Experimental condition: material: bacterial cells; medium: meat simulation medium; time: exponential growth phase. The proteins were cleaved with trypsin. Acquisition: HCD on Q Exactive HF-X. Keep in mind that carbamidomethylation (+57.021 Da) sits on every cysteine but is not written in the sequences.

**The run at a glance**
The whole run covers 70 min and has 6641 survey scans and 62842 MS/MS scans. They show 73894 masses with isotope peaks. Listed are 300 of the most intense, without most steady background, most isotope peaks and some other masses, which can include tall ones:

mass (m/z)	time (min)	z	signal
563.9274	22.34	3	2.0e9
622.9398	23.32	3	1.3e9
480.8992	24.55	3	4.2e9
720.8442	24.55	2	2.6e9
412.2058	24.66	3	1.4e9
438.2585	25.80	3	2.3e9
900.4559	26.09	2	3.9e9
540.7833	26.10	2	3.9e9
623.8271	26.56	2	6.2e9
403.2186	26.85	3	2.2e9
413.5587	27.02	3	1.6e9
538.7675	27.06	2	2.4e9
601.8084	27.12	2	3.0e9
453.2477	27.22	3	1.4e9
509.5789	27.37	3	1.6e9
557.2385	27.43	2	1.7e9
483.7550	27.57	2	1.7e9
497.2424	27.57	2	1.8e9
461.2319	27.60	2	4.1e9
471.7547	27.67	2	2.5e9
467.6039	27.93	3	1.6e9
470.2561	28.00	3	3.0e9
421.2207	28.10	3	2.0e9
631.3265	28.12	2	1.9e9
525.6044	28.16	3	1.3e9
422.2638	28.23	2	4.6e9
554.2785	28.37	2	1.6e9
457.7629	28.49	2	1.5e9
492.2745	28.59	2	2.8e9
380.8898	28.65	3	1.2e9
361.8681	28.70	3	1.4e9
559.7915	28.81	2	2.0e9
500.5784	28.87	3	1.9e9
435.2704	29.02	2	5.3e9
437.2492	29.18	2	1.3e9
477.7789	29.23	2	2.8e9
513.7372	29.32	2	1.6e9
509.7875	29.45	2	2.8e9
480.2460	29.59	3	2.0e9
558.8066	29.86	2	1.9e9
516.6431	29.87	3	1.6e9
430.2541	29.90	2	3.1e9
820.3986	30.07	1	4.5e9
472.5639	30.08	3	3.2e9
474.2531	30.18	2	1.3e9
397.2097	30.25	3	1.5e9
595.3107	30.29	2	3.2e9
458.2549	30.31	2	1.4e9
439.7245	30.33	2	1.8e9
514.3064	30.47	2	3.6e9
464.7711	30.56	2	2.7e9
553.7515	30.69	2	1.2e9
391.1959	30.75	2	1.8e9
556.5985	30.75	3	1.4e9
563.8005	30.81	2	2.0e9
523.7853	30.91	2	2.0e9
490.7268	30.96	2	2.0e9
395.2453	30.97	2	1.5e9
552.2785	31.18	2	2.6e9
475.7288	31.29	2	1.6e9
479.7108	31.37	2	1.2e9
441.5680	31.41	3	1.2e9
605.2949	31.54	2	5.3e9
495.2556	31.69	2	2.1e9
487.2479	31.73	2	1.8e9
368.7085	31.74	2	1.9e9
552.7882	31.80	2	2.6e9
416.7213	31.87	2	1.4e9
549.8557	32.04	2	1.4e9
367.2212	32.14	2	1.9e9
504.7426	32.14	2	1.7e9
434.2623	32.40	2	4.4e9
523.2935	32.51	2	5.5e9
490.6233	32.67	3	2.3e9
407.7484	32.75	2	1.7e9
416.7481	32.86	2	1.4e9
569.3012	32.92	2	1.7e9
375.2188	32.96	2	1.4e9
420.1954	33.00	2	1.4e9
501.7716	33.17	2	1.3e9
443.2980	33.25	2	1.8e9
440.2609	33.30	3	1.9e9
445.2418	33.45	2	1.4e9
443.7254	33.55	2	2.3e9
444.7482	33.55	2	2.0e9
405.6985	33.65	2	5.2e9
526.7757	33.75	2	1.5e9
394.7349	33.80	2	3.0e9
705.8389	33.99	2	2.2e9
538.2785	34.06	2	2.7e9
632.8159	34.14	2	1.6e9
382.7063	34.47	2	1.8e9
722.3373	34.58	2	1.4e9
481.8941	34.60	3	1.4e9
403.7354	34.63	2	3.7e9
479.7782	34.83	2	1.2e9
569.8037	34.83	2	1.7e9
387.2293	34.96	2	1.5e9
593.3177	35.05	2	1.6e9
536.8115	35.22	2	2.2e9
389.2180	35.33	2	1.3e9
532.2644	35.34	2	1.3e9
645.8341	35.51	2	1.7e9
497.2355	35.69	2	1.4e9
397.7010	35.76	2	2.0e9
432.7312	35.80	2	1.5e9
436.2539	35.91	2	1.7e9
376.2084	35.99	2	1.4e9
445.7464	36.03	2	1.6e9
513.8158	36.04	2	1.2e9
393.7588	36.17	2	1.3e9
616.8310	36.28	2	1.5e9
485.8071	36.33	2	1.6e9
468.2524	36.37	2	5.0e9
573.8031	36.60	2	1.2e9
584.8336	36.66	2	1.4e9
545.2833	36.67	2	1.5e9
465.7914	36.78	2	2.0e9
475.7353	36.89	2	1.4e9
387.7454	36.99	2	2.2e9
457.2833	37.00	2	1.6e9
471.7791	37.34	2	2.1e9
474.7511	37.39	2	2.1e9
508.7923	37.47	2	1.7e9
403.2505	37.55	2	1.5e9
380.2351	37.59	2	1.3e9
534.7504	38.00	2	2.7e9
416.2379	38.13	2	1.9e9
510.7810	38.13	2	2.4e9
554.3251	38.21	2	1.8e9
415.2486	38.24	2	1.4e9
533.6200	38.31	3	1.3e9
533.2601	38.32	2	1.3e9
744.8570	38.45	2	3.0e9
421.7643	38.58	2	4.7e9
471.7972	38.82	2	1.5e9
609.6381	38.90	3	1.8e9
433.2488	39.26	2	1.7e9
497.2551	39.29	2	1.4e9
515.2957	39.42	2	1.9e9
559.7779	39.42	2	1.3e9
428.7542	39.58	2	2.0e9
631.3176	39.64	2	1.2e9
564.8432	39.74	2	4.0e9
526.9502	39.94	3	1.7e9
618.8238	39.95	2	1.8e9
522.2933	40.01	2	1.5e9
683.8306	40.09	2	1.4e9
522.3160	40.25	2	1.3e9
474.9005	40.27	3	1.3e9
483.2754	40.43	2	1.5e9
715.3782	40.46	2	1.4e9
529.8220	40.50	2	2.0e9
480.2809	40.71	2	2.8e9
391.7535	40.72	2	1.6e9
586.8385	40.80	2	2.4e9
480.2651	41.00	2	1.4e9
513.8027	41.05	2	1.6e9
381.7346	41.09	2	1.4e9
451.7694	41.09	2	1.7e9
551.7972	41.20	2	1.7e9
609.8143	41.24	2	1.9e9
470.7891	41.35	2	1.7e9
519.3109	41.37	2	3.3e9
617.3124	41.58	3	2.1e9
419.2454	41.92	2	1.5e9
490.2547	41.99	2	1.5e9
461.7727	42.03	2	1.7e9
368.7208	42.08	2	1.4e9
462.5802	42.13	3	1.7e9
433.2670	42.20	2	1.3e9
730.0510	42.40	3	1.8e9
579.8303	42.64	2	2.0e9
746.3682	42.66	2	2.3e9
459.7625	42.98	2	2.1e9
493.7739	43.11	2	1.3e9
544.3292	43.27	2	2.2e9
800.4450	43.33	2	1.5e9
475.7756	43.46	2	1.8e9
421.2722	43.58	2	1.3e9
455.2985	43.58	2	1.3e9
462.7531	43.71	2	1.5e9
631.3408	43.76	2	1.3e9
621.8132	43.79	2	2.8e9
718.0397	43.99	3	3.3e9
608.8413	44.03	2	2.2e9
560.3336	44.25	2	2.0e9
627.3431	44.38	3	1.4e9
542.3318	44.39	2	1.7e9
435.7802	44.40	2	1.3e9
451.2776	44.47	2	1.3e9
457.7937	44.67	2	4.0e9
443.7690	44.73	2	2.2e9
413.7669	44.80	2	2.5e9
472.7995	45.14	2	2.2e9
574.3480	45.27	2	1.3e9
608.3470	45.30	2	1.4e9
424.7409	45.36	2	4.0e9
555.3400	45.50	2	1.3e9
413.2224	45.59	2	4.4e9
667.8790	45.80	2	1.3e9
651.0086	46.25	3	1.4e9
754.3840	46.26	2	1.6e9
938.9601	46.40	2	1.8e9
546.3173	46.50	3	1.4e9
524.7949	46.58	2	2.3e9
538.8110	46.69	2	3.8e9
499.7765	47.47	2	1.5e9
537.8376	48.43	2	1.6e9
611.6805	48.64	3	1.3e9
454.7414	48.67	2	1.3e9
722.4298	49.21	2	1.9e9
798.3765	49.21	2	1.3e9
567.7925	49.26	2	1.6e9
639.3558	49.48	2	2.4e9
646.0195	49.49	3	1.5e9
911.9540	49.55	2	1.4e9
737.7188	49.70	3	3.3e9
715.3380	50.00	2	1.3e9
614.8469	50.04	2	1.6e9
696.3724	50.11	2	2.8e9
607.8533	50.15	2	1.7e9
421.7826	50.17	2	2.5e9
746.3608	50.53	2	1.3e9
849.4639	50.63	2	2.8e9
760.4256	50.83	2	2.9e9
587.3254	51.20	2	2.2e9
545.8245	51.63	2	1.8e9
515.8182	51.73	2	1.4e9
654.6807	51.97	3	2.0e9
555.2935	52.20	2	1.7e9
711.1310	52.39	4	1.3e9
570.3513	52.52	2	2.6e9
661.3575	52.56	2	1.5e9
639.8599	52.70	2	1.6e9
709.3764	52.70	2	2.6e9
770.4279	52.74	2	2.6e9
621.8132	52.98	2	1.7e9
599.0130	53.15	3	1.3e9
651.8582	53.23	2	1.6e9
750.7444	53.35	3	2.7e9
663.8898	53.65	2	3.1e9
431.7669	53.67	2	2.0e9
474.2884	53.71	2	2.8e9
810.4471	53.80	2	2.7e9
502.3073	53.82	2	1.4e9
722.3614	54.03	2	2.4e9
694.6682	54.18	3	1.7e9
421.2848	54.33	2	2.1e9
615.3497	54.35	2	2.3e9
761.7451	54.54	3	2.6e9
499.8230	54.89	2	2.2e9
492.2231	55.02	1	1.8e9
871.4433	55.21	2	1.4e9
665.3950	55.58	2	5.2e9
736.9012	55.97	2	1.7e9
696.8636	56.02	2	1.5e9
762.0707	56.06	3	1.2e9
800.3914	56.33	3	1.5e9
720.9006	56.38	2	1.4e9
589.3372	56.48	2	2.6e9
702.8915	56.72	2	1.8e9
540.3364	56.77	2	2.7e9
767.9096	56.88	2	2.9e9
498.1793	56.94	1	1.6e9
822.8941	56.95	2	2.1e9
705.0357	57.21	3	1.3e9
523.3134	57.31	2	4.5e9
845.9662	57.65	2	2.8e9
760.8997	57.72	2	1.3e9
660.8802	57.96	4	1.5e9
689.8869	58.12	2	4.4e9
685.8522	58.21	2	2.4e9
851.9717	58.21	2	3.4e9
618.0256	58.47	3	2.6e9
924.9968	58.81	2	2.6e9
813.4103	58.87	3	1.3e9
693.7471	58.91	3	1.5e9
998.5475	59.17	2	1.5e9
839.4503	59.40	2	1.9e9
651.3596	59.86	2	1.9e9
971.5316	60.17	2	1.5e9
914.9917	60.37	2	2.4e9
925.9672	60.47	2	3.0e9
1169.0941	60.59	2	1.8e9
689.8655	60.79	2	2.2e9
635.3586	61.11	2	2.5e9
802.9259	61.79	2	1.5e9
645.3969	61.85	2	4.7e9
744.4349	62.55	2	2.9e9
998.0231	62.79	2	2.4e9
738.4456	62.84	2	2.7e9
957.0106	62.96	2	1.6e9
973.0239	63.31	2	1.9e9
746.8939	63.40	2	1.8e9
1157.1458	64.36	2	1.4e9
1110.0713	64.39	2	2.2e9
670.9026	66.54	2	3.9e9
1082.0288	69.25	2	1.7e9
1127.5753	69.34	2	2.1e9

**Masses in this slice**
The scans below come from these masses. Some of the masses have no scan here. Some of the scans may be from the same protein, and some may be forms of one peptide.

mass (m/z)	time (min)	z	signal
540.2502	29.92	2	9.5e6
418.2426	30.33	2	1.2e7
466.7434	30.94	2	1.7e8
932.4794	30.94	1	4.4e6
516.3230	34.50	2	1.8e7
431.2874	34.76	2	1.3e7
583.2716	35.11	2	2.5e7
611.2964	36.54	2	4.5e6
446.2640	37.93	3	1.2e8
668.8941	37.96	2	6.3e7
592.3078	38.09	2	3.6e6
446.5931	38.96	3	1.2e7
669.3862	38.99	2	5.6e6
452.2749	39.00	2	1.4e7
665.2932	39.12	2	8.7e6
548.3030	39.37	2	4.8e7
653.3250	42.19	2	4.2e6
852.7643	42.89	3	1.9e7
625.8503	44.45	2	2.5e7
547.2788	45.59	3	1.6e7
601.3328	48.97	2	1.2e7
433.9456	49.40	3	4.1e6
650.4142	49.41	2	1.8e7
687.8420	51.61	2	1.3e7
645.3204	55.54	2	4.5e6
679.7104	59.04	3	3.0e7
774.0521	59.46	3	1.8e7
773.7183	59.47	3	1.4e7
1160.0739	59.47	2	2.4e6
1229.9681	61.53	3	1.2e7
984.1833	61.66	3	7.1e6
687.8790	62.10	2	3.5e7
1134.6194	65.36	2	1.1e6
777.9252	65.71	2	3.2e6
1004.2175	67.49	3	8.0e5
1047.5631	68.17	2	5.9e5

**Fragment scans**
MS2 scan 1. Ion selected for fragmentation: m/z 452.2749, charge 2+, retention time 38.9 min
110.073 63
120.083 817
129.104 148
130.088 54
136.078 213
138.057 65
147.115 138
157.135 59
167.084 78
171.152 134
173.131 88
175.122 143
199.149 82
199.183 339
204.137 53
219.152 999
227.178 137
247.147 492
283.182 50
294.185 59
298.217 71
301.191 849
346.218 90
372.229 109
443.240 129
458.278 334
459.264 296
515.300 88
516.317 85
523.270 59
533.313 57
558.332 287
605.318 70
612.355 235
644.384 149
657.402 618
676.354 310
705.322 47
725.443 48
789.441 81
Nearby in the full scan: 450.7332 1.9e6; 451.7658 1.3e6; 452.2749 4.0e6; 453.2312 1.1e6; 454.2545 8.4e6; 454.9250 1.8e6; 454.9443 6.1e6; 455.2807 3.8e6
Peptide call: FVVVSAPGK
Posterior probability: 99%
Peak identities: 120.08 [immonium F]; 129.10 [y1-H2O]; 130.09 [y1-NH3]; 147.12 [y1]; 171.15 [int VV-CO]; 199.15 [int VV]; 204.14 [y2]; 219.15 [a2]; 247.15 [b2]; 283.18 [y3-H2O]; 298.22 [int VVV]; 301.19 [y3]; 346.22 [b3]; 372.23 [y4]; 459.26 [y5]; 558.33 [y6]; 657.40 [y7]

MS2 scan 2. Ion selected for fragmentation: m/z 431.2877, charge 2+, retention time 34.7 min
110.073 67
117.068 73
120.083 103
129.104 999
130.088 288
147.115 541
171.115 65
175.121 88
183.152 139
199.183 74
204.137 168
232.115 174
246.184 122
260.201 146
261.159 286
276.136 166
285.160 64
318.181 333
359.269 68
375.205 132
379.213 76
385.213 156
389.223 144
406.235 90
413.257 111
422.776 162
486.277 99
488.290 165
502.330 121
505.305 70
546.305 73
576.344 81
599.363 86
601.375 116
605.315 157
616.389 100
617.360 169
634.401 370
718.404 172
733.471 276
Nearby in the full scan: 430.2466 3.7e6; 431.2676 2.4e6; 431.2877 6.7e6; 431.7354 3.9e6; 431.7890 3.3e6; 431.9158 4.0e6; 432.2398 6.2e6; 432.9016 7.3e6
Peptide call: KVFQIVK
Posterior probability: 99%
Peak identities: 120.08 [immonium F]; 129.10 [y1-H2O]; 130.09 [y1-NH3]; 147.12 [y1]; 246.18 [y2]; 359.27 [y3]; 375.21 [int VFQ]; 389.22 [int FQI]; 422.78 [precursor-NH3++]; 486.28 [b4-NH3]; 488.29 [int VFQI]; 599.36 [b5-NH3]; 616.39 [b5]; 634.40 [y5]; 733.47 [y6]

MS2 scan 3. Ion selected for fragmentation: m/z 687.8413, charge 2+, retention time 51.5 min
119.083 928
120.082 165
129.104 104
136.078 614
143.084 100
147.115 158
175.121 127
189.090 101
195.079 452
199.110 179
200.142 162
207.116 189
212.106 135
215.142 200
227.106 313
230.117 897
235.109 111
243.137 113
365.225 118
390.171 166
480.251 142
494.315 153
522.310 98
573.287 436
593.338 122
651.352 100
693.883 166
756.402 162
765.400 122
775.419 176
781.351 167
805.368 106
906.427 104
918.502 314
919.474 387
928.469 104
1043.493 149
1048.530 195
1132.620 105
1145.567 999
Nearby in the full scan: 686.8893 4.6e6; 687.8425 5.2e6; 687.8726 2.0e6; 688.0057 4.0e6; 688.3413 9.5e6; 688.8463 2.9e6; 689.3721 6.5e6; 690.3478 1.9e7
Peptide call: TQPEYYLDAFK
Posterior probability: 99%
Peak identities: 120.08 [immonium F]; 129.10 [y1-H2O]; 136.08 [immonium Y]; 147.12 [y1]; 199.11 [int PE-CO]; 212.11 [b2-H2O]; 227.11 [int PE]; 230.12 [b2]; 365.23 [y3]; 390.17 [int PEY]; 480.25 [y4]; 573.29 [y9++]; 593.34 [y5]; 756.40 [y6]; 781.35 [int PEYYLD]; 919.47 [y7]; 1145.57 [y9]
Likely also present: FRPMTGDTLDYNEFISR [z=3] - 175.12 [y1]; 522.31 [y4]; 651.35 [y5]; 765.40 [y6]; 906.43 [b8]; 928.47 [y7]; 1043.49 [y8]

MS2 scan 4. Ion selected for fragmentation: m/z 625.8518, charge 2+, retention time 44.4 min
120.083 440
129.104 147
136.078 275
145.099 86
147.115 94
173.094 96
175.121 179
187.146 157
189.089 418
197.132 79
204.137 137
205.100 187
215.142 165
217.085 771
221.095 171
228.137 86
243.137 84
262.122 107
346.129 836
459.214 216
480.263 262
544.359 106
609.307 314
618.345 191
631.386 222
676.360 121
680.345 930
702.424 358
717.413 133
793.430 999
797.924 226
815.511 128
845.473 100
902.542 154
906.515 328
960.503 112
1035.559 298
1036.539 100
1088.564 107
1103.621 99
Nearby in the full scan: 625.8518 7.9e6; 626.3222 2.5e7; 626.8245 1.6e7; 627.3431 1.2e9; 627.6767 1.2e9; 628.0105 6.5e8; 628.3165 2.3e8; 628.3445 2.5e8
Peptide call: FGGSSLASGVQLK
Posterior probability: 99%
Peak identities: 120.08 [immonium F]; 129.10 [y1-H2O]; 147.12 [y1]; 205.10 [b2]; 262.12 [b3]; 631.39 [y6]; 702.42 [y7]; 815.51 [y8]; 902.54 [y9]; 1103.62 [y12]

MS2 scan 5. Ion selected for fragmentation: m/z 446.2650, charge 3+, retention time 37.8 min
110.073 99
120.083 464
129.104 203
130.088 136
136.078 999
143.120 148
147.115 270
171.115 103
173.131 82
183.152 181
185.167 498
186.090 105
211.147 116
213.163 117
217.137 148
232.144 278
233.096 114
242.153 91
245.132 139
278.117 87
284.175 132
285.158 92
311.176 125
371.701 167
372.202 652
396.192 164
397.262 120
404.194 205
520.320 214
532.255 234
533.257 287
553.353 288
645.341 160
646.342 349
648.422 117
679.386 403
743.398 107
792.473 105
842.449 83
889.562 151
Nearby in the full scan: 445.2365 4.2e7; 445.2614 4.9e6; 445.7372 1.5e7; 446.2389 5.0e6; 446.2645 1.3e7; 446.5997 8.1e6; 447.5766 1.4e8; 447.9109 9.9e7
Peptide call: YNAVLQKPYIK
Posterior probability: 90%
Peak identities: 130.09 [y1-NH3]; 136.08 [immonium Y]; 147.12 [y1]; 278.12 [b2]; 285.16 [int NAV]; 520.32 [y4]; 889.56 [y7]

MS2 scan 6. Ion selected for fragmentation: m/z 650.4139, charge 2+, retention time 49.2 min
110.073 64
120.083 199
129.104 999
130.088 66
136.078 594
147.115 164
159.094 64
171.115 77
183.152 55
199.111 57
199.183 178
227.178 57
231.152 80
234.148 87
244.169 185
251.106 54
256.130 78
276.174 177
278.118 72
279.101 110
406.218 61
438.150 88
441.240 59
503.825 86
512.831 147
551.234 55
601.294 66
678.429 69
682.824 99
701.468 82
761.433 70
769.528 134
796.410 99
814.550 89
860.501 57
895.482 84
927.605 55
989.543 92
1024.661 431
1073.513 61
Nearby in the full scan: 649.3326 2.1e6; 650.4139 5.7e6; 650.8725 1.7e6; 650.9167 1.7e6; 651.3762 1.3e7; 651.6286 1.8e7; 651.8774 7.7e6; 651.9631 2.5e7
Peptide call: KFPGTPILVISK
Posterior probability: 90%
Peak identities: 120.08 [immonium F]; 129.10 [y1-H2O]; 130.09 [y1-NH3]; 147.12 [y1]; 234.15 [y2]; 276.17 [b2]; 503.83 [y10-H2O++]; 512.83 [y10++]; 769.53 [y7]; 927.61 [y9]; 1024.66 [y10]

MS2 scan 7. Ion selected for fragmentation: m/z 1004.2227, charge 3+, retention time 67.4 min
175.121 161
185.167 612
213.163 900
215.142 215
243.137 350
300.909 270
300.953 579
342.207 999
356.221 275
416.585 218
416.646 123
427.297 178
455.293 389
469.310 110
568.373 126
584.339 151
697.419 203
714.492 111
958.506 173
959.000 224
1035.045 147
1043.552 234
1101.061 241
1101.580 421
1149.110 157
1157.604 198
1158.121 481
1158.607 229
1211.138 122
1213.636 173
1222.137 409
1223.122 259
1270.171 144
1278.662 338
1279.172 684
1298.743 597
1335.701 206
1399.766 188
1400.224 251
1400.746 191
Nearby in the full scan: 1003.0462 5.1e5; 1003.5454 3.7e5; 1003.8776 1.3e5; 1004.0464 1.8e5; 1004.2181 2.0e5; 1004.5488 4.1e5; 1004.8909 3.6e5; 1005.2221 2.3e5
Peptide call: VLEILELDGLSYEHTPSGIDDLTVILR
Posterior probability: 90%
Peak identities: 175.12 [y1]; 185.17 [a2]; 213.16 [b2]; 215.14 [int LT]; 243.14 [int LE]; 342.21 [b3]; 356.22 [int LEI]; 427.30 [a4]; 455.29 [b4]; 568.37 [b5]; 697.42 [b6]; 714.49 [y6]; 958.51 [y17++]; 959.00 [y17++ M+1]; 1035.05 [y19-NH3++]; 1043.55 [y19++]; 1101.06 [y20++]; 1149.11 [y21-NH3++]; 1157.60 [y21++]; 1213.64 [y22-NH3++]; 1222.14 [y22++]; 1270.17 [y23-NH3++]; 1278.66 [y23++]; 1279.17 [y23++ M+1]; 1298.74 [y12]; 1399.77 [y13]

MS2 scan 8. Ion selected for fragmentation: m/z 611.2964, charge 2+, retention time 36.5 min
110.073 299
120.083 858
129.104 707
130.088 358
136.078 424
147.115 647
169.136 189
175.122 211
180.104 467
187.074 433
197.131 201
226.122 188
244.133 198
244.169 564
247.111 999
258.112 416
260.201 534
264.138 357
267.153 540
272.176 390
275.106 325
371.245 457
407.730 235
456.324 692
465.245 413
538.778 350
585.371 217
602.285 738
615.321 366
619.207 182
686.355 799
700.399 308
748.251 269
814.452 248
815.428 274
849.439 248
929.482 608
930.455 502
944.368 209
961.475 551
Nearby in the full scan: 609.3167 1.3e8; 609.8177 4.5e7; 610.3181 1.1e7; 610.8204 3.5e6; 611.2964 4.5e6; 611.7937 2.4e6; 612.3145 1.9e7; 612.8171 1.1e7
Peptide call: QYDDDEPVLK
Posterior probability: 99%
Peak identities: 129.10 [y1-H2O]; 130.09 [y1-NH3]; 136.08 [immonium Y]; 147.12 [y1]; 260.20 [y2]; 264.14 [a2]; 275.11 [b2-NH3]; 456.32 [y4]; 585.37 [y5]; 602.29 [precursor-H2O++]; 619.21 [b5-H2O]; 700.40 [y6]; 748.25 [b6-H2O]; 815.43 [y7]; 930.46 [y8]; 944.37 [b8-H2O]

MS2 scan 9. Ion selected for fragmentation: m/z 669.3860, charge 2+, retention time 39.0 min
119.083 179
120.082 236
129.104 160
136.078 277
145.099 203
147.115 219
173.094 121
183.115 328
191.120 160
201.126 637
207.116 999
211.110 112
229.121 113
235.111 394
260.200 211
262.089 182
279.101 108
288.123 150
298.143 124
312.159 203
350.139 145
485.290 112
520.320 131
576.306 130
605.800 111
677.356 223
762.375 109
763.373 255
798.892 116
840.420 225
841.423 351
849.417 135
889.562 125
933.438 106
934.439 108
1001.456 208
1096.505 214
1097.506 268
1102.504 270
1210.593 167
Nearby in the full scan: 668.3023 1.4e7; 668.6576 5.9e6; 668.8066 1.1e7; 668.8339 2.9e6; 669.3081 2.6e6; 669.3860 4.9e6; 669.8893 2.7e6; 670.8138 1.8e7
Against scan 5, this peptide measures about 0.98 Da heavier. The peaks in common include that scan's y1, y4 and y7. Shifted by that mass: that scan's b2 to 279.10.
Peptide call: YN[+0.9840]AVLQKPYIK
Posterior probability: 90%
Peak identities: 129.10 [y1-H2O]; 136.08 [immonium Y]; 147.12 [y1]; 260.20 [y2]; 279.10 [b2]; 350.14 [b3]; 520.32 [y4]; 889.56 [y7]

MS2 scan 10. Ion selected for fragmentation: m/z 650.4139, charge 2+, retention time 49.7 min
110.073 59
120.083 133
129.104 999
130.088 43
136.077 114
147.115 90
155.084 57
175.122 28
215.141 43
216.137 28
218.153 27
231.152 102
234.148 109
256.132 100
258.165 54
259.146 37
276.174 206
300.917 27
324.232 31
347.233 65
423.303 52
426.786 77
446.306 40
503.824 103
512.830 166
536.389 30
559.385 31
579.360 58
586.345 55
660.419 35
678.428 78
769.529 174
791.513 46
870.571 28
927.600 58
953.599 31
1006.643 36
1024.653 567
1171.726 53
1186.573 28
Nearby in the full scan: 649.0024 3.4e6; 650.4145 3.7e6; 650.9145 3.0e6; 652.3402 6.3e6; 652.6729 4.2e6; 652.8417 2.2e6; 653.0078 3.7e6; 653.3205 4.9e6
Same precursor as scan 6 and at about the same time. Shared peaks include scan 6's b2, y1, y2, y7, y9, y10 and y10++.
Peptide call: KFPGTPILVISK
Posterior probability: 99%
Peak identities: 120.08 [immonium F]; 129.10 [y1-H2O]; 130.09 [y1-NH3]; 147.12 [y1]; 155.08 [int PG]; 216.14 [y2-H2O]; 234.15 [y2]; 256.13 [int PGT]; 258.17 [b2-H2O]; 259.15 [b2-NH3]; 276.17 [b2]; 324.23 [int PIL]; 347.23 [y3]; 423.30 [int PILV]; 426.79 [y8-H2O++]; 446.31 [y4]; 503.82 [y10-H2O++]; 512.83 [y10++]; 536.39 [int PILVI]; 559.39 [y5]; 579.36 [int PGTPIL]; 769.53 [y7]; 870.57 [y8]; 927.60 [y9]; 953.60 [b9]; 1006.64 [y10-H2O]; 1024.65 [y10]; 1171.73 [y11]

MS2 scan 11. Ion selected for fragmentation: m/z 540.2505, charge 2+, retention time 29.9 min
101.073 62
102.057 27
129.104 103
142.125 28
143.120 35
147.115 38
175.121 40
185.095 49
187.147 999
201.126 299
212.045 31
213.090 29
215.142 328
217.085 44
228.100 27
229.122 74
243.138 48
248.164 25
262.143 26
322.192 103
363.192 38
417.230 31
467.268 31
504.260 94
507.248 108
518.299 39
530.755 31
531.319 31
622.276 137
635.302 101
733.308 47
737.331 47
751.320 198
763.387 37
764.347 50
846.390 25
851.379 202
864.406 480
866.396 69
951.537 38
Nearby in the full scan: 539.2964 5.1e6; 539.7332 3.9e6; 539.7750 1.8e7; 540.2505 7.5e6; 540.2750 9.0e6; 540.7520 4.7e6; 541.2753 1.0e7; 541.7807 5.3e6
Peptide call: DISEMSGGQR
Posterior probability: 99%
Peak identities: 101.07 [immonium Q]; 102.06 [immonium E]; 175.12 [y1]; 201.13 [a2]; 229.12 [b2]; 417.23 [y4]; 504.26 [y5]; 635.30 [y6]; 764.35 [y7]; 851.38 [y8]
Likely also present: TIIEDGSTDK [z=2] - 147.12 [y1]; 215.14 [b2]; 262.14 [y2]; 363.19 [y3]; 507.25 [y5]; 622.28 [y6]; 751.32 [y7]; 864.41 [y8]

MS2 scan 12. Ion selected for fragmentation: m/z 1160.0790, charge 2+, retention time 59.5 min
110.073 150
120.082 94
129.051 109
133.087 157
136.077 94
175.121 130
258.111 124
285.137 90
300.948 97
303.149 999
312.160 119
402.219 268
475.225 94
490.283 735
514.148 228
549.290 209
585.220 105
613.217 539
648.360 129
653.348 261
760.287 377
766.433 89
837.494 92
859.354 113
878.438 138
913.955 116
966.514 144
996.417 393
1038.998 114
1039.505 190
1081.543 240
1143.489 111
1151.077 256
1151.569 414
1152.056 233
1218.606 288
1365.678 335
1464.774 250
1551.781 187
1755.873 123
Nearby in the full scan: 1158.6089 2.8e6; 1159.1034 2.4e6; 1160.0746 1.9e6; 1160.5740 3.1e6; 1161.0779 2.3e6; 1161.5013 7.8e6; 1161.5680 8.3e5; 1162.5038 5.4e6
Peptide call: ELSYAGFSVFHDEALYPAFR
Posterior probability: 99%
Peak identities: 110.07 [immonium H]; 120.08 [immonium F]; 136.08 [immonium Y]; 175.12 [y1]; 312.16 [b3-H2O]; 475.23 [b4-H2O]; 490.28 [y4]; 653.35 [y5]; 766.43 [y6]; 878.44 [y15++]; 913.96 [y16++]; 966.51 [y8]; 1039.00 [y18++]; 1039.51 [y18++ M+1]; 1081.54 [y9]; 1151.57 [precursor-NH3++]; 1218.61 [y10]; 1365.68 [y11]; 1551.78 [y13]; 1755.87 [y15]

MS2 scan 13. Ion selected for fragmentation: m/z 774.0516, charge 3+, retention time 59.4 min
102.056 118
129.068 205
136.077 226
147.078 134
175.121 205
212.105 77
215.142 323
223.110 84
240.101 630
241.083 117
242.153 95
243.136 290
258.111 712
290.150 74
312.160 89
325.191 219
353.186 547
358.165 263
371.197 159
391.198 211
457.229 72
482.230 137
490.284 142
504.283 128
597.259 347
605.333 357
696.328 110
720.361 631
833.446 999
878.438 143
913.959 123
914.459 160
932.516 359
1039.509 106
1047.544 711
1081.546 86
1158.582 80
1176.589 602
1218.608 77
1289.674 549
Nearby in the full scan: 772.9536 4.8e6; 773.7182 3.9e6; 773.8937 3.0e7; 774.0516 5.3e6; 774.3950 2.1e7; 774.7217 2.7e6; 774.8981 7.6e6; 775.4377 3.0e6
Peptide call: ELSYAGFSVFHDEALYPAFR as its M+1 isotope
Posterior probability: 90%
Peak identities: 102.06 [a1]; 136.08 [immonium Y]; 175.12 [y1]; 215.14 [a2]; 243.14 [b2]; 312.16 [b3-H2O]; 490.28 [y4]; 878.44 [y15++]; 913.96 [y16++]; 914.46 [y16++ M+1]; 1081.55 [y9]; 1218.61 [y10]

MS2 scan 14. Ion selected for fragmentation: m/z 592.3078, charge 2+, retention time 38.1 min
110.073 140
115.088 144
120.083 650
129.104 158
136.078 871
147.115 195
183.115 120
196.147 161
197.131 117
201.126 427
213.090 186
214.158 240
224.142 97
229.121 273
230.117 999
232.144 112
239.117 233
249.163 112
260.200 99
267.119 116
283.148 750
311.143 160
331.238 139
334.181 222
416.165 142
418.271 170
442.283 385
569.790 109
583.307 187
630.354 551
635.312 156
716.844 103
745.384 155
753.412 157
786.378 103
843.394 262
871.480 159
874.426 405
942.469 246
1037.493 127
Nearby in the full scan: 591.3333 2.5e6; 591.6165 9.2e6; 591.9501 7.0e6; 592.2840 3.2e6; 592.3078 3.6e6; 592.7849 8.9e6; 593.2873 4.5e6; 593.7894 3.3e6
Peptide call: QIVGPEYSYK
Posterior probability: 75%
Alternative assignments: QLVGPEYSYK (confidence 10%)
These differ only by I and L, which have the same mass.
Peak identities (first sequence): 129.10 [y1-H2O]; 136.08 [immonium Y]; 147.12 [y1]; 214.16 [a2]; 224.14 [b2-H2O]; 583.31 [precursor-H2O++]; 786.38 [y6]; 843.39 [y7]; 874.43 [b8]; 942.47 [y8]; 1037.49 [b9]

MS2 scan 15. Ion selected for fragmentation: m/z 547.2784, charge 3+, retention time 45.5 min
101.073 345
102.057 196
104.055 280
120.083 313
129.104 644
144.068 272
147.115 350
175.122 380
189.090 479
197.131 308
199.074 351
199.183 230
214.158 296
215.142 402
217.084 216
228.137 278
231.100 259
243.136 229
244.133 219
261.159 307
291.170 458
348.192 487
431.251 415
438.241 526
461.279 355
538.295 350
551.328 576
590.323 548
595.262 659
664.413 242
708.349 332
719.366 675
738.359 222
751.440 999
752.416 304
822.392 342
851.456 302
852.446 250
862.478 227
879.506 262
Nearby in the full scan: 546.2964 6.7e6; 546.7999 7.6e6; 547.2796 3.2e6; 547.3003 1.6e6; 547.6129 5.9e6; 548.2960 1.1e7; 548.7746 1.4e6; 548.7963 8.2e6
Peptide call: KDYGMLNVEELSNK
Posterior probability: 99%
Peak identities: 102.06 [immonium E]; 104.06 [immonium M]; 129.10 [y1-H2O]; 147.12 [y1]; 244.13 [b2]; 261.16 [y2]; 348.19 [y3]; 461.28 [y4]; 590.32 [y5]; 595.26 [b5]; 708.35 [b6]; 719.37 [y6]; 738.36 [b13-H2O++]; 822.39 [b7]

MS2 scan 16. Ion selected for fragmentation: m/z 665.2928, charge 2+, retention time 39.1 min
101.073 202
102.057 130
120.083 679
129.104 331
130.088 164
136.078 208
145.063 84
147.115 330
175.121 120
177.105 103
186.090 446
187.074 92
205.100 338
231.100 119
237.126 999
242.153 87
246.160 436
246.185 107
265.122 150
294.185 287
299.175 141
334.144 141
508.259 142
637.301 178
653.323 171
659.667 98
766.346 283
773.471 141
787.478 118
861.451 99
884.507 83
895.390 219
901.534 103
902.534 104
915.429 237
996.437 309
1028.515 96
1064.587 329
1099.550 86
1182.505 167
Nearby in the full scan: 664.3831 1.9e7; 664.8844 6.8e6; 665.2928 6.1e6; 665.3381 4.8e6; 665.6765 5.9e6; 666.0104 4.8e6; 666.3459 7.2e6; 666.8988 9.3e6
Peptide call: FGETEEEFDAR
Posterior probability: 99%
Peak identities: 102.06 [immonium E]; 120.08 [immonium F]; 175.12 [y1]; 177.11 [a2]; 205.10 [b2]; 246.16 [y2]; 334.14 [b3]; 508.26 [y4]; 637.30 [y5]; 766.35 [y6]; 895.39 [y7]; 996.44 [y8]; 1182.51 [y10]

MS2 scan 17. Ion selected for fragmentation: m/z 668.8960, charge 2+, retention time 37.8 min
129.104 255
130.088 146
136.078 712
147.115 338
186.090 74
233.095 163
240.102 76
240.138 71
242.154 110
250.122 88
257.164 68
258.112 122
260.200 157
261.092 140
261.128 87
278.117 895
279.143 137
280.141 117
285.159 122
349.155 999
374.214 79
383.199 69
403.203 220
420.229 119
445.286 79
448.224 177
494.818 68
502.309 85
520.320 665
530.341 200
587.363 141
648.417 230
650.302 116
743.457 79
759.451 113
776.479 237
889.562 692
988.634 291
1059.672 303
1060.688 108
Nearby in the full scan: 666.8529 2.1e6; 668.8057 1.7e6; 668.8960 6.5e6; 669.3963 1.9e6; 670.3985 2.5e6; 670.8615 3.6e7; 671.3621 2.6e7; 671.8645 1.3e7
Same neutral mass as scan 5, at another charge and at about the same time. The peaks in common include that scan's b2, y1, y4 and y7.
Peptide call: YNAVLQKPYIK
Posterior probability: 99%
Peak identities: 129.10 [y1-H2O]; 130.09 [y1-NH3]; 136.08 [immonium Y]; 147.12 [y1]; 186.09 [int NA]; 242.15 [int LQ]; 250.12 [a2]; 257.16 [int QK]; 260.20 [y2]; 261.09 [b2-NH3]; 261.13 [int PY]; 278.12 [b2]; 285.16 [int NAV]; 349.16 [b3]; 374.21 [int PYI]; 420.23 [a4]; 445.29 [y7++]; 448.22 [b4]; 494.82 [y8++]; 502.31 [y4-H2O]; 520.32 [y4]; 530.34 [y9++]; 587.36 [y10++]; 648.42 [y5]; 759.45 [y6-NH3]; 776.48 [y6]; 889.56 [y7]; 988.63 [y8]; 1059.67 [y9]

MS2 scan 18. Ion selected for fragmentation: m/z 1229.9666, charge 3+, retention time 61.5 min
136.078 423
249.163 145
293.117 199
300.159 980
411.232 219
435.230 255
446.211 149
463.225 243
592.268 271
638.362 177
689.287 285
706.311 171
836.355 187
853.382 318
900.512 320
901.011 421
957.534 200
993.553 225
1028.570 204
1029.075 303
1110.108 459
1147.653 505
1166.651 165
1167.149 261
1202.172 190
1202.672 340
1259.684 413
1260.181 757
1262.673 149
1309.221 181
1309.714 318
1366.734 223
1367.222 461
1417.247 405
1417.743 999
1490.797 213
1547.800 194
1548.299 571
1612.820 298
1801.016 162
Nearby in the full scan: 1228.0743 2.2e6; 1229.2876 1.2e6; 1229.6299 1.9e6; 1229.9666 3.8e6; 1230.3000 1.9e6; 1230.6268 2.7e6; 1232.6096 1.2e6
Peptide call: ADLYENFTDVDAIYAANPNVVKDPAEIVNLTYK as its M+2 isotope
Posterior probability: 99%
Peak identities: 136.08 [immonium Y]; 293.12 [int YE]; 300.16 [b3]; 411.23 [y3]; 435.23 [a4]; 463.23 [b4]; 592.27 [b5]; 638.36 [y5]; 689.29 [b6-NH3]; 706.31 [b6]; 836.36 [b7-NH3]; 853.38 [b7]; 900.51 [y16++]; 901.01 [y16++ M+1]; 957.53 [y17++]; 1028.57 [y19++]; 1029.08 [y19++ M+1]; 1110.11 [y20++]; 1147.65 [y10]; 1166.65 [y21++]; 1167.15 [y21++ M+1]; 1202.17 [y22++]; 1202.67 [y22++ M+1]; 1259.68 [y23++]; 1260.18 [y23++ M+1]; 1262.67 [y11]; 1309.22 [y24++]; 1309.71 [y24++ M+1]; 1366.73 [y25++]; 1417.25 [y26++]; 1417.74 [y26++ M+1]; 1490.80 [y27++]; 1547.80 [y28++]; 1548.30 [y28++ M+1]

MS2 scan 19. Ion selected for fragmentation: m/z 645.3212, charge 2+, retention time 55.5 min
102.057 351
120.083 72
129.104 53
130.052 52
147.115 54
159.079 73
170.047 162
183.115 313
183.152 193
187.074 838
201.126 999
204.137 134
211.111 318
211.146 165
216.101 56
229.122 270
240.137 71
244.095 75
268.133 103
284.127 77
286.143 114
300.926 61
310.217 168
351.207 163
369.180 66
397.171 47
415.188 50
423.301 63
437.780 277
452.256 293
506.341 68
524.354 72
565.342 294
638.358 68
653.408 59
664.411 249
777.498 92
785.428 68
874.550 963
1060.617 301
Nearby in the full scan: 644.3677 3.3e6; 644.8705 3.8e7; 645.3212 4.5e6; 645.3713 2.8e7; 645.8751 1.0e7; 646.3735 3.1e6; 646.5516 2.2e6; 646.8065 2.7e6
Peptide call: NENFFGSFISK
Posterior probability: 90%
Peak identities: 120.08 [immonium F]; 147.12 [y1]; 216.10 [a2]; 244.10 [b2]; 638.36 [y6]; 785.43 [y7]

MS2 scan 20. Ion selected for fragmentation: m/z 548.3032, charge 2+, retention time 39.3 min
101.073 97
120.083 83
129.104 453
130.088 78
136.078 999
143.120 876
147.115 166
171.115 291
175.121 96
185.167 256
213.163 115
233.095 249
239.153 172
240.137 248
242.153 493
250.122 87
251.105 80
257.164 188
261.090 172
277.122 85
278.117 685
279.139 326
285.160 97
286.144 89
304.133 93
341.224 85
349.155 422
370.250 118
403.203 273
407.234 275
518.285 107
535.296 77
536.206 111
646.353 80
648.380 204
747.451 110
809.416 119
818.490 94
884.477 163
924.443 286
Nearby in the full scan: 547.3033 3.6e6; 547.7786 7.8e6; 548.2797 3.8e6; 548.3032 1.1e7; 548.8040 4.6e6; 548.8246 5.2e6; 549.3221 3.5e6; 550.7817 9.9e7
Relative to scan 5, this peptide measures about 241.18 Da lighter. The peaks in common include that scan's b2. Shifted by that mass: scan 5's y4 to 279.14 (y2 here), y7 to 648.38 (y5 here).
Peptide call: YNAVLQKPY
Posterior probability: 99%
Peak identities: 101.07 [immonium Q]; 136.08 [immonium Y]; 250.12 [a2]; 261.09 [b2-NH3]; 278.12 [b2]; 279.14 [y2]; 285.16 [int NAV]; 341.22 [int VLQ]; 349.16 [b3]; 370.25 [int LQK]; 407.23 [y3]; 535.30 [y4]; 648.38 [y5]; 747.45 [y6]; 818.49 [y7]

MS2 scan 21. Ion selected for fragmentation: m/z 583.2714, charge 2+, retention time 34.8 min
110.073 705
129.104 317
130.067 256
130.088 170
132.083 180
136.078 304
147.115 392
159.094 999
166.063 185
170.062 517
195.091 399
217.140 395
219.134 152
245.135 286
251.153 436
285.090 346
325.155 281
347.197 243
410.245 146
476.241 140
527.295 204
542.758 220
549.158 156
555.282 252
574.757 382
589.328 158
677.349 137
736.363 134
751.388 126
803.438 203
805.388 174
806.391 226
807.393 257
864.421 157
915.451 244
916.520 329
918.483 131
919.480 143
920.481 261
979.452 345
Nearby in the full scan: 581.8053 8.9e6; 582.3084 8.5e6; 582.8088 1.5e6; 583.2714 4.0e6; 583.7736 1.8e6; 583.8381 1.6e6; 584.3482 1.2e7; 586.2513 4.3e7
Peptide call: WDQM[+15.9949]LEAEK
Posterior probability: 99%
Peak identities: 129.10 [y1-H2O]; 130.09 [y1-NH3]; 147.12 [y1]; 159.09 [immonium W]; 347.20 [y3]; 476.24 [y4]; 574.76 [precursor-NH3++]; 589.33 [y5]; 736.36 [y6]; 864.42 [y7]; 915.45 [y8-CH4SO]; 979.45 [y8]

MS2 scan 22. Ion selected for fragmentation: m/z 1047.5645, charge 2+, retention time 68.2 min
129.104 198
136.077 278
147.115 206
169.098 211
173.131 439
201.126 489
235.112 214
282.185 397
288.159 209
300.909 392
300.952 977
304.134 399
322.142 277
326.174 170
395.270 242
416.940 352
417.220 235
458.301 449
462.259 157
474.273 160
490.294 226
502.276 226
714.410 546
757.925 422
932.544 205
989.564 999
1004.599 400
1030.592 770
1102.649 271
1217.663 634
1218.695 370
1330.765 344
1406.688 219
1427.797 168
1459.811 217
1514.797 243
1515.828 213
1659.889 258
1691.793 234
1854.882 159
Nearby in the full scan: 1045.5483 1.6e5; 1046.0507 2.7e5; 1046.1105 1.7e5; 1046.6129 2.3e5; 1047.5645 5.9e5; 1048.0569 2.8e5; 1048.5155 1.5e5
Peptide call: YASIAEELDLGSEIITEIK
Posterior probability: 99%
Peak identities: 129.10 [y1-H2O]; 136.08 [immonium Y]; 147.12 [y1]; 235.11 [b2]; 304.13 [b3-H2O]; 322.14 [b3]; 417.22 [b4-H2O]; 490.29 [y4]; 932.54 [y8]; 989.56 [y9]; 1102.65 [y10]; 1330.77 [y12]; 1459.81 [y13]; 1659.89 [y15]

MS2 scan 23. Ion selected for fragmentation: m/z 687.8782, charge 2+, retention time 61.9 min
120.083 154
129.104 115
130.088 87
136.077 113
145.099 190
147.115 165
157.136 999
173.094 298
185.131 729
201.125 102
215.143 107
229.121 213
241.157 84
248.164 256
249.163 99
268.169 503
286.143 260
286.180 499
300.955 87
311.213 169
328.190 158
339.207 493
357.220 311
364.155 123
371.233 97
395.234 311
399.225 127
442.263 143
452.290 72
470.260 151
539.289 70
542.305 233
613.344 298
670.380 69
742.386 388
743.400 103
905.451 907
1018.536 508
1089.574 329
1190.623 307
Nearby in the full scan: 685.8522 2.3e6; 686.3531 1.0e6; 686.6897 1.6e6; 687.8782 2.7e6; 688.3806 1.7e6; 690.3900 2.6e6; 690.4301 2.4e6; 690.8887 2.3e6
Peptide call: ALTALYEAFFTK
Posterior probability: 99%
Peak identities: 120.08 [immonium F]; 129.10 [y1-H2O]; 130.09 [y1-NH3]; 136.08 [immonium Y]; 145.10 [int TA-CO]; 147.12 [y1]; 157.14 [a2]; 173.09 [int TA]; 185.13 [b2]; 215.14 [int LT]; 248.16 [y2]; 268.17 [b3-H2O]; 286.18 [b3]; 339.21 [b4-H2O]; 357.22 [b4]; 364.16 [int YEA]; 395.23 [y3]; 452.29 [b5-H2O]; 542.31 [y4]; 613.34 [y5]; 742.39 [y6]; 905.45 [y7]; 1018.54 [y8]; 1089.57 [y9]; 1190.62 [y10]

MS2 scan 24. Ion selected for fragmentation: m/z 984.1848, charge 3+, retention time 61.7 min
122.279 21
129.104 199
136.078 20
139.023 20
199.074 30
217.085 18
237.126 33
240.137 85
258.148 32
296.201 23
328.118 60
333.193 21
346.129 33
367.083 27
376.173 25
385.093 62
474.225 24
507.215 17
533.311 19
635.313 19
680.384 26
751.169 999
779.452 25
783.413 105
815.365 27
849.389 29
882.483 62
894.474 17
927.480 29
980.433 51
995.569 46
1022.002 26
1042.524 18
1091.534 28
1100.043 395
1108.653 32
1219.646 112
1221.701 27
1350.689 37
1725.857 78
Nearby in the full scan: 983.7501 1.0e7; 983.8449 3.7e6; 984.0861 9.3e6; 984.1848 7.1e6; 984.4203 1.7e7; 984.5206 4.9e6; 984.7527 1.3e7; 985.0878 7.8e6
Peptide call: TYSSDKVDQYGAQADVLLLVPTFGYAK as its M+1 isotope
Posterior probability: 60%
Peak identities: 129.10 [y1-H2O]; 136.08 [immonium Y]; 237.13 [a2]; 783.41 [y7]; 815.37 [b15++]; 882.48 [y8]; 995.57 [y9]; 1108.65 [y10]

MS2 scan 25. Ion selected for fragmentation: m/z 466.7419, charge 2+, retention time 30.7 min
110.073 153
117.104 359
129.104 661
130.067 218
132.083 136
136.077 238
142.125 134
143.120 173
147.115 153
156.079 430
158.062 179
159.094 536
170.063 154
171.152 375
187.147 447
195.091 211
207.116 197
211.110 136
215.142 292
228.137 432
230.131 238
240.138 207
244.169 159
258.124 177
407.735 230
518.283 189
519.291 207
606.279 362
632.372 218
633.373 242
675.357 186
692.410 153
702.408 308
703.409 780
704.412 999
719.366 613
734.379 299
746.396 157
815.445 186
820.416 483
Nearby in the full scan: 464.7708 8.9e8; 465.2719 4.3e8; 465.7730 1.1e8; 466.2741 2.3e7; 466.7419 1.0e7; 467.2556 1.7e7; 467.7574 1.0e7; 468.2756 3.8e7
Peptide call: WAYVEKH
Posterior probability: 95%
Peak identities: 110.07 [immonium H]; 136.08 [immonium Y]; 156.08 [y1]; 159.09 [immonium W]; 230.13 [a2]; 258.12 [b2]; 675.36 [y5]; 746.40 [y6]

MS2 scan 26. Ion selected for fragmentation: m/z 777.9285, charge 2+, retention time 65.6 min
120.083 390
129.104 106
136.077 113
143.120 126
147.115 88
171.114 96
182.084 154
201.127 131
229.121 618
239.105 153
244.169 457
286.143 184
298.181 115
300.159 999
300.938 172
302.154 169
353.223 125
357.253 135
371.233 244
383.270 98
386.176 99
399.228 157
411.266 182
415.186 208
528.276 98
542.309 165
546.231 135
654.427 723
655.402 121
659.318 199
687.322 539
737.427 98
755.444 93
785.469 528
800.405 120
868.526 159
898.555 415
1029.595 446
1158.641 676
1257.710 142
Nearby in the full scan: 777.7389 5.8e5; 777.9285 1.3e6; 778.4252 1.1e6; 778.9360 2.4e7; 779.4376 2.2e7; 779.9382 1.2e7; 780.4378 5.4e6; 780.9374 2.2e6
Peptide call: EKDGIVIIPGFFGY
Posterior probability: 75%
Peak identities: 120.08 [immonium F]; 136.08 [immonium Y]; 182.08 [y1]; 239.11 [y2]; 386.18 [y3]; 687.32 [y6]; 737.43 [b7-H2O]; 755.44 [b7]; 800.41 [y7]; 868.53 [b8]

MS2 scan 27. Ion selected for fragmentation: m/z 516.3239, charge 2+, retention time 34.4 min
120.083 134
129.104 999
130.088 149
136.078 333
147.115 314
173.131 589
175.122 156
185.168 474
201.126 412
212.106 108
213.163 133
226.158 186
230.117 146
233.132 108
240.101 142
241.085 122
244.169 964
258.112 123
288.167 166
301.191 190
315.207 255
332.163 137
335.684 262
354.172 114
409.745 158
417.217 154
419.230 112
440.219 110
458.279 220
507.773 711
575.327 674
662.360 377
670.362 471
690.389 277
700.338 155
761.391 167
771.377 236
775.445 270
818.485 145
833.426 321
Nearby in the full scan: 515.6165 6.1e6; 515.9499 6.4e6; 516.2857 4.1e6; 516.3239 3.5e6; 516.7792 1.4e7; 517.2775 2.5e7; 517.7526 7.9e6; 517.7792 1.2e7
Peptide call: KFVVVSAPGK
Posterior probability: 60%
Peak identities: 120.08 [immonium F]; 130.09 [y1-NH3]; 147.12 [y1]; 301.19 [y3]

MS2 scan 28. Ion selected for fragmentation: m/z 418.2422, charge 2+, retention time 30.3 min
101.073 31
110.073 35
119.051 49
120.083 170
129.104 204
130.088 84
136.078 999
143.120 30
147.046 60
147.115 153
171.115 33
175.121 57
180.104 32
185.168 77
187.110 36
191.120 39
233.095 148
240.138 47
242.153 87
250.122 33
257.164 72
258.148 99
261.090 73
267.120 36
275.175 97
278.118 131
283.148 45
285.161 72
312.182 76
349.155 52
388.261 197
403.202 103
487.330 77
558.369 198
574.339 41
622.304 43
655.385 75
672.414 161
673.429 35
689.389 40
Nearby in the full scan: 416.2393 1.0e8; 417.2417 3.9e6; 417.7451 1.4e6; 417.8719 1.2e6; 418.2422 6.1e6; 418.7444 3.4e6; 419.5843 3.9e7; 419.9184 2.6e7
Against scan 20, this peptide measures about 260.12 Da lighter. Recurring here: that scan's b2 and b3. Shifted by that mass: scan 20's y3 to 147.12 (y1 here), y4 to 275.18 (y2 here), y5 to 388.26 (y3 here), y6 to 487.33 (y4 here), y7 to 558.37 (y5 here).
Peptide call: YNAVLQK
Posterior probability: 99%
Peak identities: 101.07 [immonium Q]; 129.10 [y1-H2O]; 130.09 [y1-NH3]; 136.08 [immonium Y]; 143.12 [int AV-CO]; 147.12 [y1]; 171.12 [int AV]; 242.15 [int LQ]; 250.12 [a2]; 257.16 [y2-H2O]; 258.15 [y2-NH3]; 261.09 [b2-NH3]; 275.18 [y2]; 278.12 [b2]; 285.16 [int NAV]; 349.16 [b3]; 388.26 [y3]; 487.33 [y4]; 558.37 [y5]; 655.39 [y6-NH3]; 672.41 [y6]

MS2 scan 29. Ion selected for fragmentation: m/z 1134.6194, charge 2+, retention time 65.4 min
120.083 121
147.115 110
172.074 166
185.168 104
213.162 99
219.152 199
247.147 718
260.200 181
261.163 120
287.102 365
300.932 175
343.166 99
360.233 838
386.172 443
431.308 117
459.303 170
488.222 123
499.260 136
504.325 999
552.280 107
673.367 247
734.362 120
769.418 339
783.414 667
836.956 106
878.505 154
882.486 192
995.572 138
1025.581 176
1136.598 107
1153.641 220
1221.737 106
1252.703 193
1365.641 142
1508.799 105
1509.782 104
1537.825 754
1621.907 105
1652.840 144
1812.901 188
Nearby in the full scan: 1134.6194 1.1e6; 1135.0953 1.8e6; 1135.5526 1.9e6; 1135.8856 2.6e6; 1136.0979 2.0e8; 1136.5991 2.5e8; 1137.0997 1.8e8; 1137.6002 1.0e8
Peptide call: VDQYGAQADVLLLVPTFGYAK
Posterior probability: 90%
Peak identities: 120.08 [immonium F]; 147.12 [y1]; 343.17 [b3]; 488.22 [b4-H2O]; 783.41 [y7]; 882.49 [y8]; 995.57 [y9]; 1221.74 [y11]
Likely also present: NGDVIFLDSGTTTSELIPFIK [z=2] - 172.07 [b2]; 260.20 [y2]; 287.10 [b3]; 386.17 [b4]; 499.26 [b5]; 504.33 [y4]; 1508.80 [y14]

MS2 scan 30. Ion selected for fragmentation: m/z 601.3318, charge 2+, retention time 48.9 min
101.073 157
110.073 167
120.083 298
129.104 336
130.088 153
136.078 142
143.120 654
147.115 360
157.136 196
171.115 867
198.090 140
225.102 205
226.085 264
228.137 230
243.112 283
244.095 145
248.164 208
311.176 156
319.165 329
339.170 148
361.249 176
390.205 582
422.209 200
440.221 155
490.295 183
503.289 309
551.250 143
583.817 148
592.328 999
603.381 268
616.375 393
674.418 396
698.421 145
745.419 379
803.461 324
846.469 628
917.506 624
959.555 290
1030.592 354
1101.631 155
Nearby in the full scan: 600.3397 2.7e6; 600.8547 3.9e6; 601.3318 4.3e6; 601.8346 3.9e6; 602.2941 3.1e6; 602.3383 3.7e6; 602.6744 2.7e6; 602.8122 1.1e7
Peptide call: QNLTELIAGDK
Posterior probability: 99%
Peak identities: 101.07 [a1]; 129.10 [y1-H2O]; 130.09 [y1-NH3]; 147.12 [y1]; 225.10 [b2-H2O]; 226.09 [b2-NH3]; 228.14 [int NL]; 243.11 [b2]; 244.10 [int AGD]; 319.17 [y3]; 339.17 [b3-NH3]; 390.21 [y4]; 440.22 [b4-NH3]; 503.29 [y5]; 592.33 [precursor-H2O++]; 616.38 [y6]; 745.42 [y7]; 846.47 [y8]; 959.56 [y9]
Likely also present: VALNEALEITK [z=2] - 171.12 [b2]; 248.16 [y2]; 361.25 [y3]; 490.30 [y4]; 603.38 [y5]; 674.42 [y6]; 803.46 [y7]; 917.51 [y8]; 1030.59 [y9]; 1101.63 [y10]

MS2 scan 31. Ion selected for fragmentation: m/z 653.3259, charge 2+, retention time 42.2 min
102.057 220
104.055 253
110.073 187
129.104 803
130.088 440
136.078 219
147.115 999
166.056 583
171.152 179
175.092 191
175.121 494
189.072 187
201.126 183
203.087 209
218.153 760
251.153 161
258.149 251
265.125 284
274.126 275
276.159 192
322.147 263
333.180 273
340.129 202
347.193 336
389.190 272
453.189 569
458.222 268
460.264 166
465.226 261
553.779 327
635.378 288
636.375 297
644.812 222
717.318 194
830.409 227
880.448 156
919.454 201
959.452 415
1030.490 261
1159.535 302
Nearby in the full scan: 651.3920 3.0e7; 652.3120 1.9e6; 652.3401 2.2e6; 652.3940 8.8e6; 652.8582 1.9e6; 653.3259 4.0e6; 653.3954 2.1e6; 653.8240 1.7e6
Peptide call: RWDQMLEAEK
Posterior probability: 99%
Peak identities: 102.06 [immonium E]; 104.06 [immonium M]; 129.10 [y1-H2O]; 130.09 [y1-NH3]; 147.12 [y1]; 258.15 [y2-H2O]; 276.16 [y2]; 347.19 [y3]; 458.22 [b3]; 644.81 [precursor-NH3++]; 717.32 [b5]; 830.41 [b6]; 959.45 [b7]; 1030.49 [b8]; 1159.54 [b9]

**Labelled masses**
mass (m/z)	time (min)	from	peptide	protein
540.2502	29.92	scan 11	DISEMSGGQR	potA
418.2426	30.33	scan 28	YNAVLQK	Peptide ABC transporter substrate-binding protein (A0AAW9JWV7)
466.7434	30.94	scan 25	WAYVEKH	Peptide ABC transporter substrate-binding protein (A0AAW9JWV7)
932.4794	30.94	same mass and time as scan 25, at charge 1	WAYVEKH	Peptide ABC transporter substrate-binding protein (A0AAW9JWV7)
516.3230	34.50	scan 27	KFVVVSAPGK (uncertain)	Aspartokinase (A0AAW9JV98), if the peptide is right
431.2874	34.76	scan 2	KVFQIVK	Aspartokinase (A0AAW9JV98)
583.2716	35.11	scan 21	WDQM[+15.9949]LEAEK	Peptide ABC transporter substrate-binding protein (A0AAW9JWV7)
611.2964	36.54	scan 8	QYDDDEPVLK	potA
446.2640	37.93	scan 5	YNAVLQKPYIK	Peptide ABC transporter substrate-binding protein (A0AAW9JWV7)
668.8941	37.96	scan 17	YNAVLQKPYIK	Peptide ABC transporter substrate-binding protein (A0AAW9JWV7)
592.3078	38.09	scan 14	QIVGPEYSYK (I or L uncertain)	Peptide ABC transporter substrate-binding protein (A0AAW9JWV7)
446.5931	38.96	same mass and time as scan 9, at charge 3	YN[+0.9840]AVLQKPYIK	Peptide ABC transporter substrate-binding protein (A0AAW9JWV7)
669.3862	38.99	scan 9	YN[+0.9840]AVLQKPYIK	Peptide ABC transporter substrate-binding protein (A0AAW9JWV7)
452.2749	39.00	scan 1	FVVVSAPGK	Aspartokinase (A0AAW9JV98)
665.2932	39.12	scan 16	FGETEEEFDAR	potA
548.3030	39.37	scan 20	YNAVLQKPY	Peptide ABC transporter substrate-binding protein (A0AAW9JWV7)
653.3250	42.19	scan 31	RWDQMLEAEK	Peptide ABC transporter substrate-binding protein (A0AAW9JWV7)
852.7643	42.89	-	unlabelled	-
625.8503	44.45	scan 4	FGGSSLASGVQLK	Aspartokinase (A0AAW9JV98)
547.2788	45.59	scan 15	KDYGMLNVEELSNK	Helix-turn-helix domain-containing protein (A0AAW9K681)
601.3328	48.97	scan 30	QNLTELIAGDK	Aspartokinase (A0AAW9JV98)
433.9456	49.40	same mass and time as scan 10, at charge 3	KFPGTPILVISK	Helix-turn-helix domain-containing protein (A0AAW9K681)
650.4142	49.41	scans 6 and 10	KFPGTPILVISK	Helix-turn-helix domain-containing protein (A0AAW9K681)
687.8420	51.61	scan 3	TQPEYYLDAFK	Aspartokinase (A0AAW9JV98)
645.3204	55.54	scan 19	NENFFGSFISK	Helix-turn-helix domain-containing protein (A0AAW9K681)
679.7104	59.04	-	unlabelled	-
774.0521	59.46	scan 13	ELSYAGFSVFHDEALYPAFR as its M+1 isotope	Aspartokinase (A0AAW9JV98)
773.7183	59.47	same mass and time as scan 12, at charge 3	ELSYAGFSVFHDEALYPAFR	Aspartokinase (A0AAW9JV98)
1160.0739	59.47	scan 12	ELSYAGFSVFHDEALYPAFR	Aspartokinase (A0AAW9JV98)
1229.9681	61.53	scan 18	ADLYENFTDVDAIYAANPNVVKDPAEIVNLTYK as its M+2 isotope	Aspartokinase (A0AAW9JV98)
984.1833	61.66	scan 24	TYSSDKVDQYGAQADVLLLVPTFGYAK as its M+1 isotope (uncertain)	Helix-turn-helix domain-containing protein (A0AAW9K681), if the peptide is right
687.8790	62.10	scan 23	ALTALYEAFFTK	Aspartokinase (A0AAW9JV98)
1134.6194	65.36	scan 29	VDQYGAQADVLLLVPTFGYAK	Helix-turn-helix domain-containing protein (A0AAW9K681)
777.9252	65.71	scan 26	EKDGIVIIPGFFGY (uncertain)	Aspartokinase (A0AAW9JV98), if the peptide is right
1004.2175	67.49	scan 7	VLEILELDGLSYEHTPSGIDDLTVILR	Aspartokinase (A0AAW9JV98)
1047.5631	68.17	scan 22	YASIAEELDLGSEIITEIK	Aspartokinase (A0AAW9JV98)

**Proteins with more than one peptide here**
- Scans 1, 2, 3, 4, 7, 12, 13, 18, 22, 23 and 30: 10 peptides of Aspartokinase (RAK27_01810, A0AAW9JV98). These scans cover residues 6-25, 32-40, 76-116, 212-244, 248-267, 327-353 and 439-450 of its 450 residues. Scans 26 and 27 may belong here too.
- Scans 5, 9, 14, 17, 20, 21, 25, 28 and 31: 7 peptides of Peptide ABC transporter substrate-binding protein (RAK27_15790, A0AAW9JWV7). These scans cover residues 507-516, 531-541 and 546-562 of its 562 residues.
- Scans 6, 10, 15, 19 and 29: 4 peptides of Helix-turn-helix domain-containing protein (RAK27_13735, A0AAW9K681). These scans cover residues 67-77, 151-171 and 177-202 of its 208 residues. Scan 24 may belong here too.
- Scans 8, 11 and 16: 3 peptides of Spermidine/putrescine import ATP-binding protein PotA (potA, A0AAW9JMG4). These scans cover residues 15-24, 134-143 and 347-357 of its 364 residues.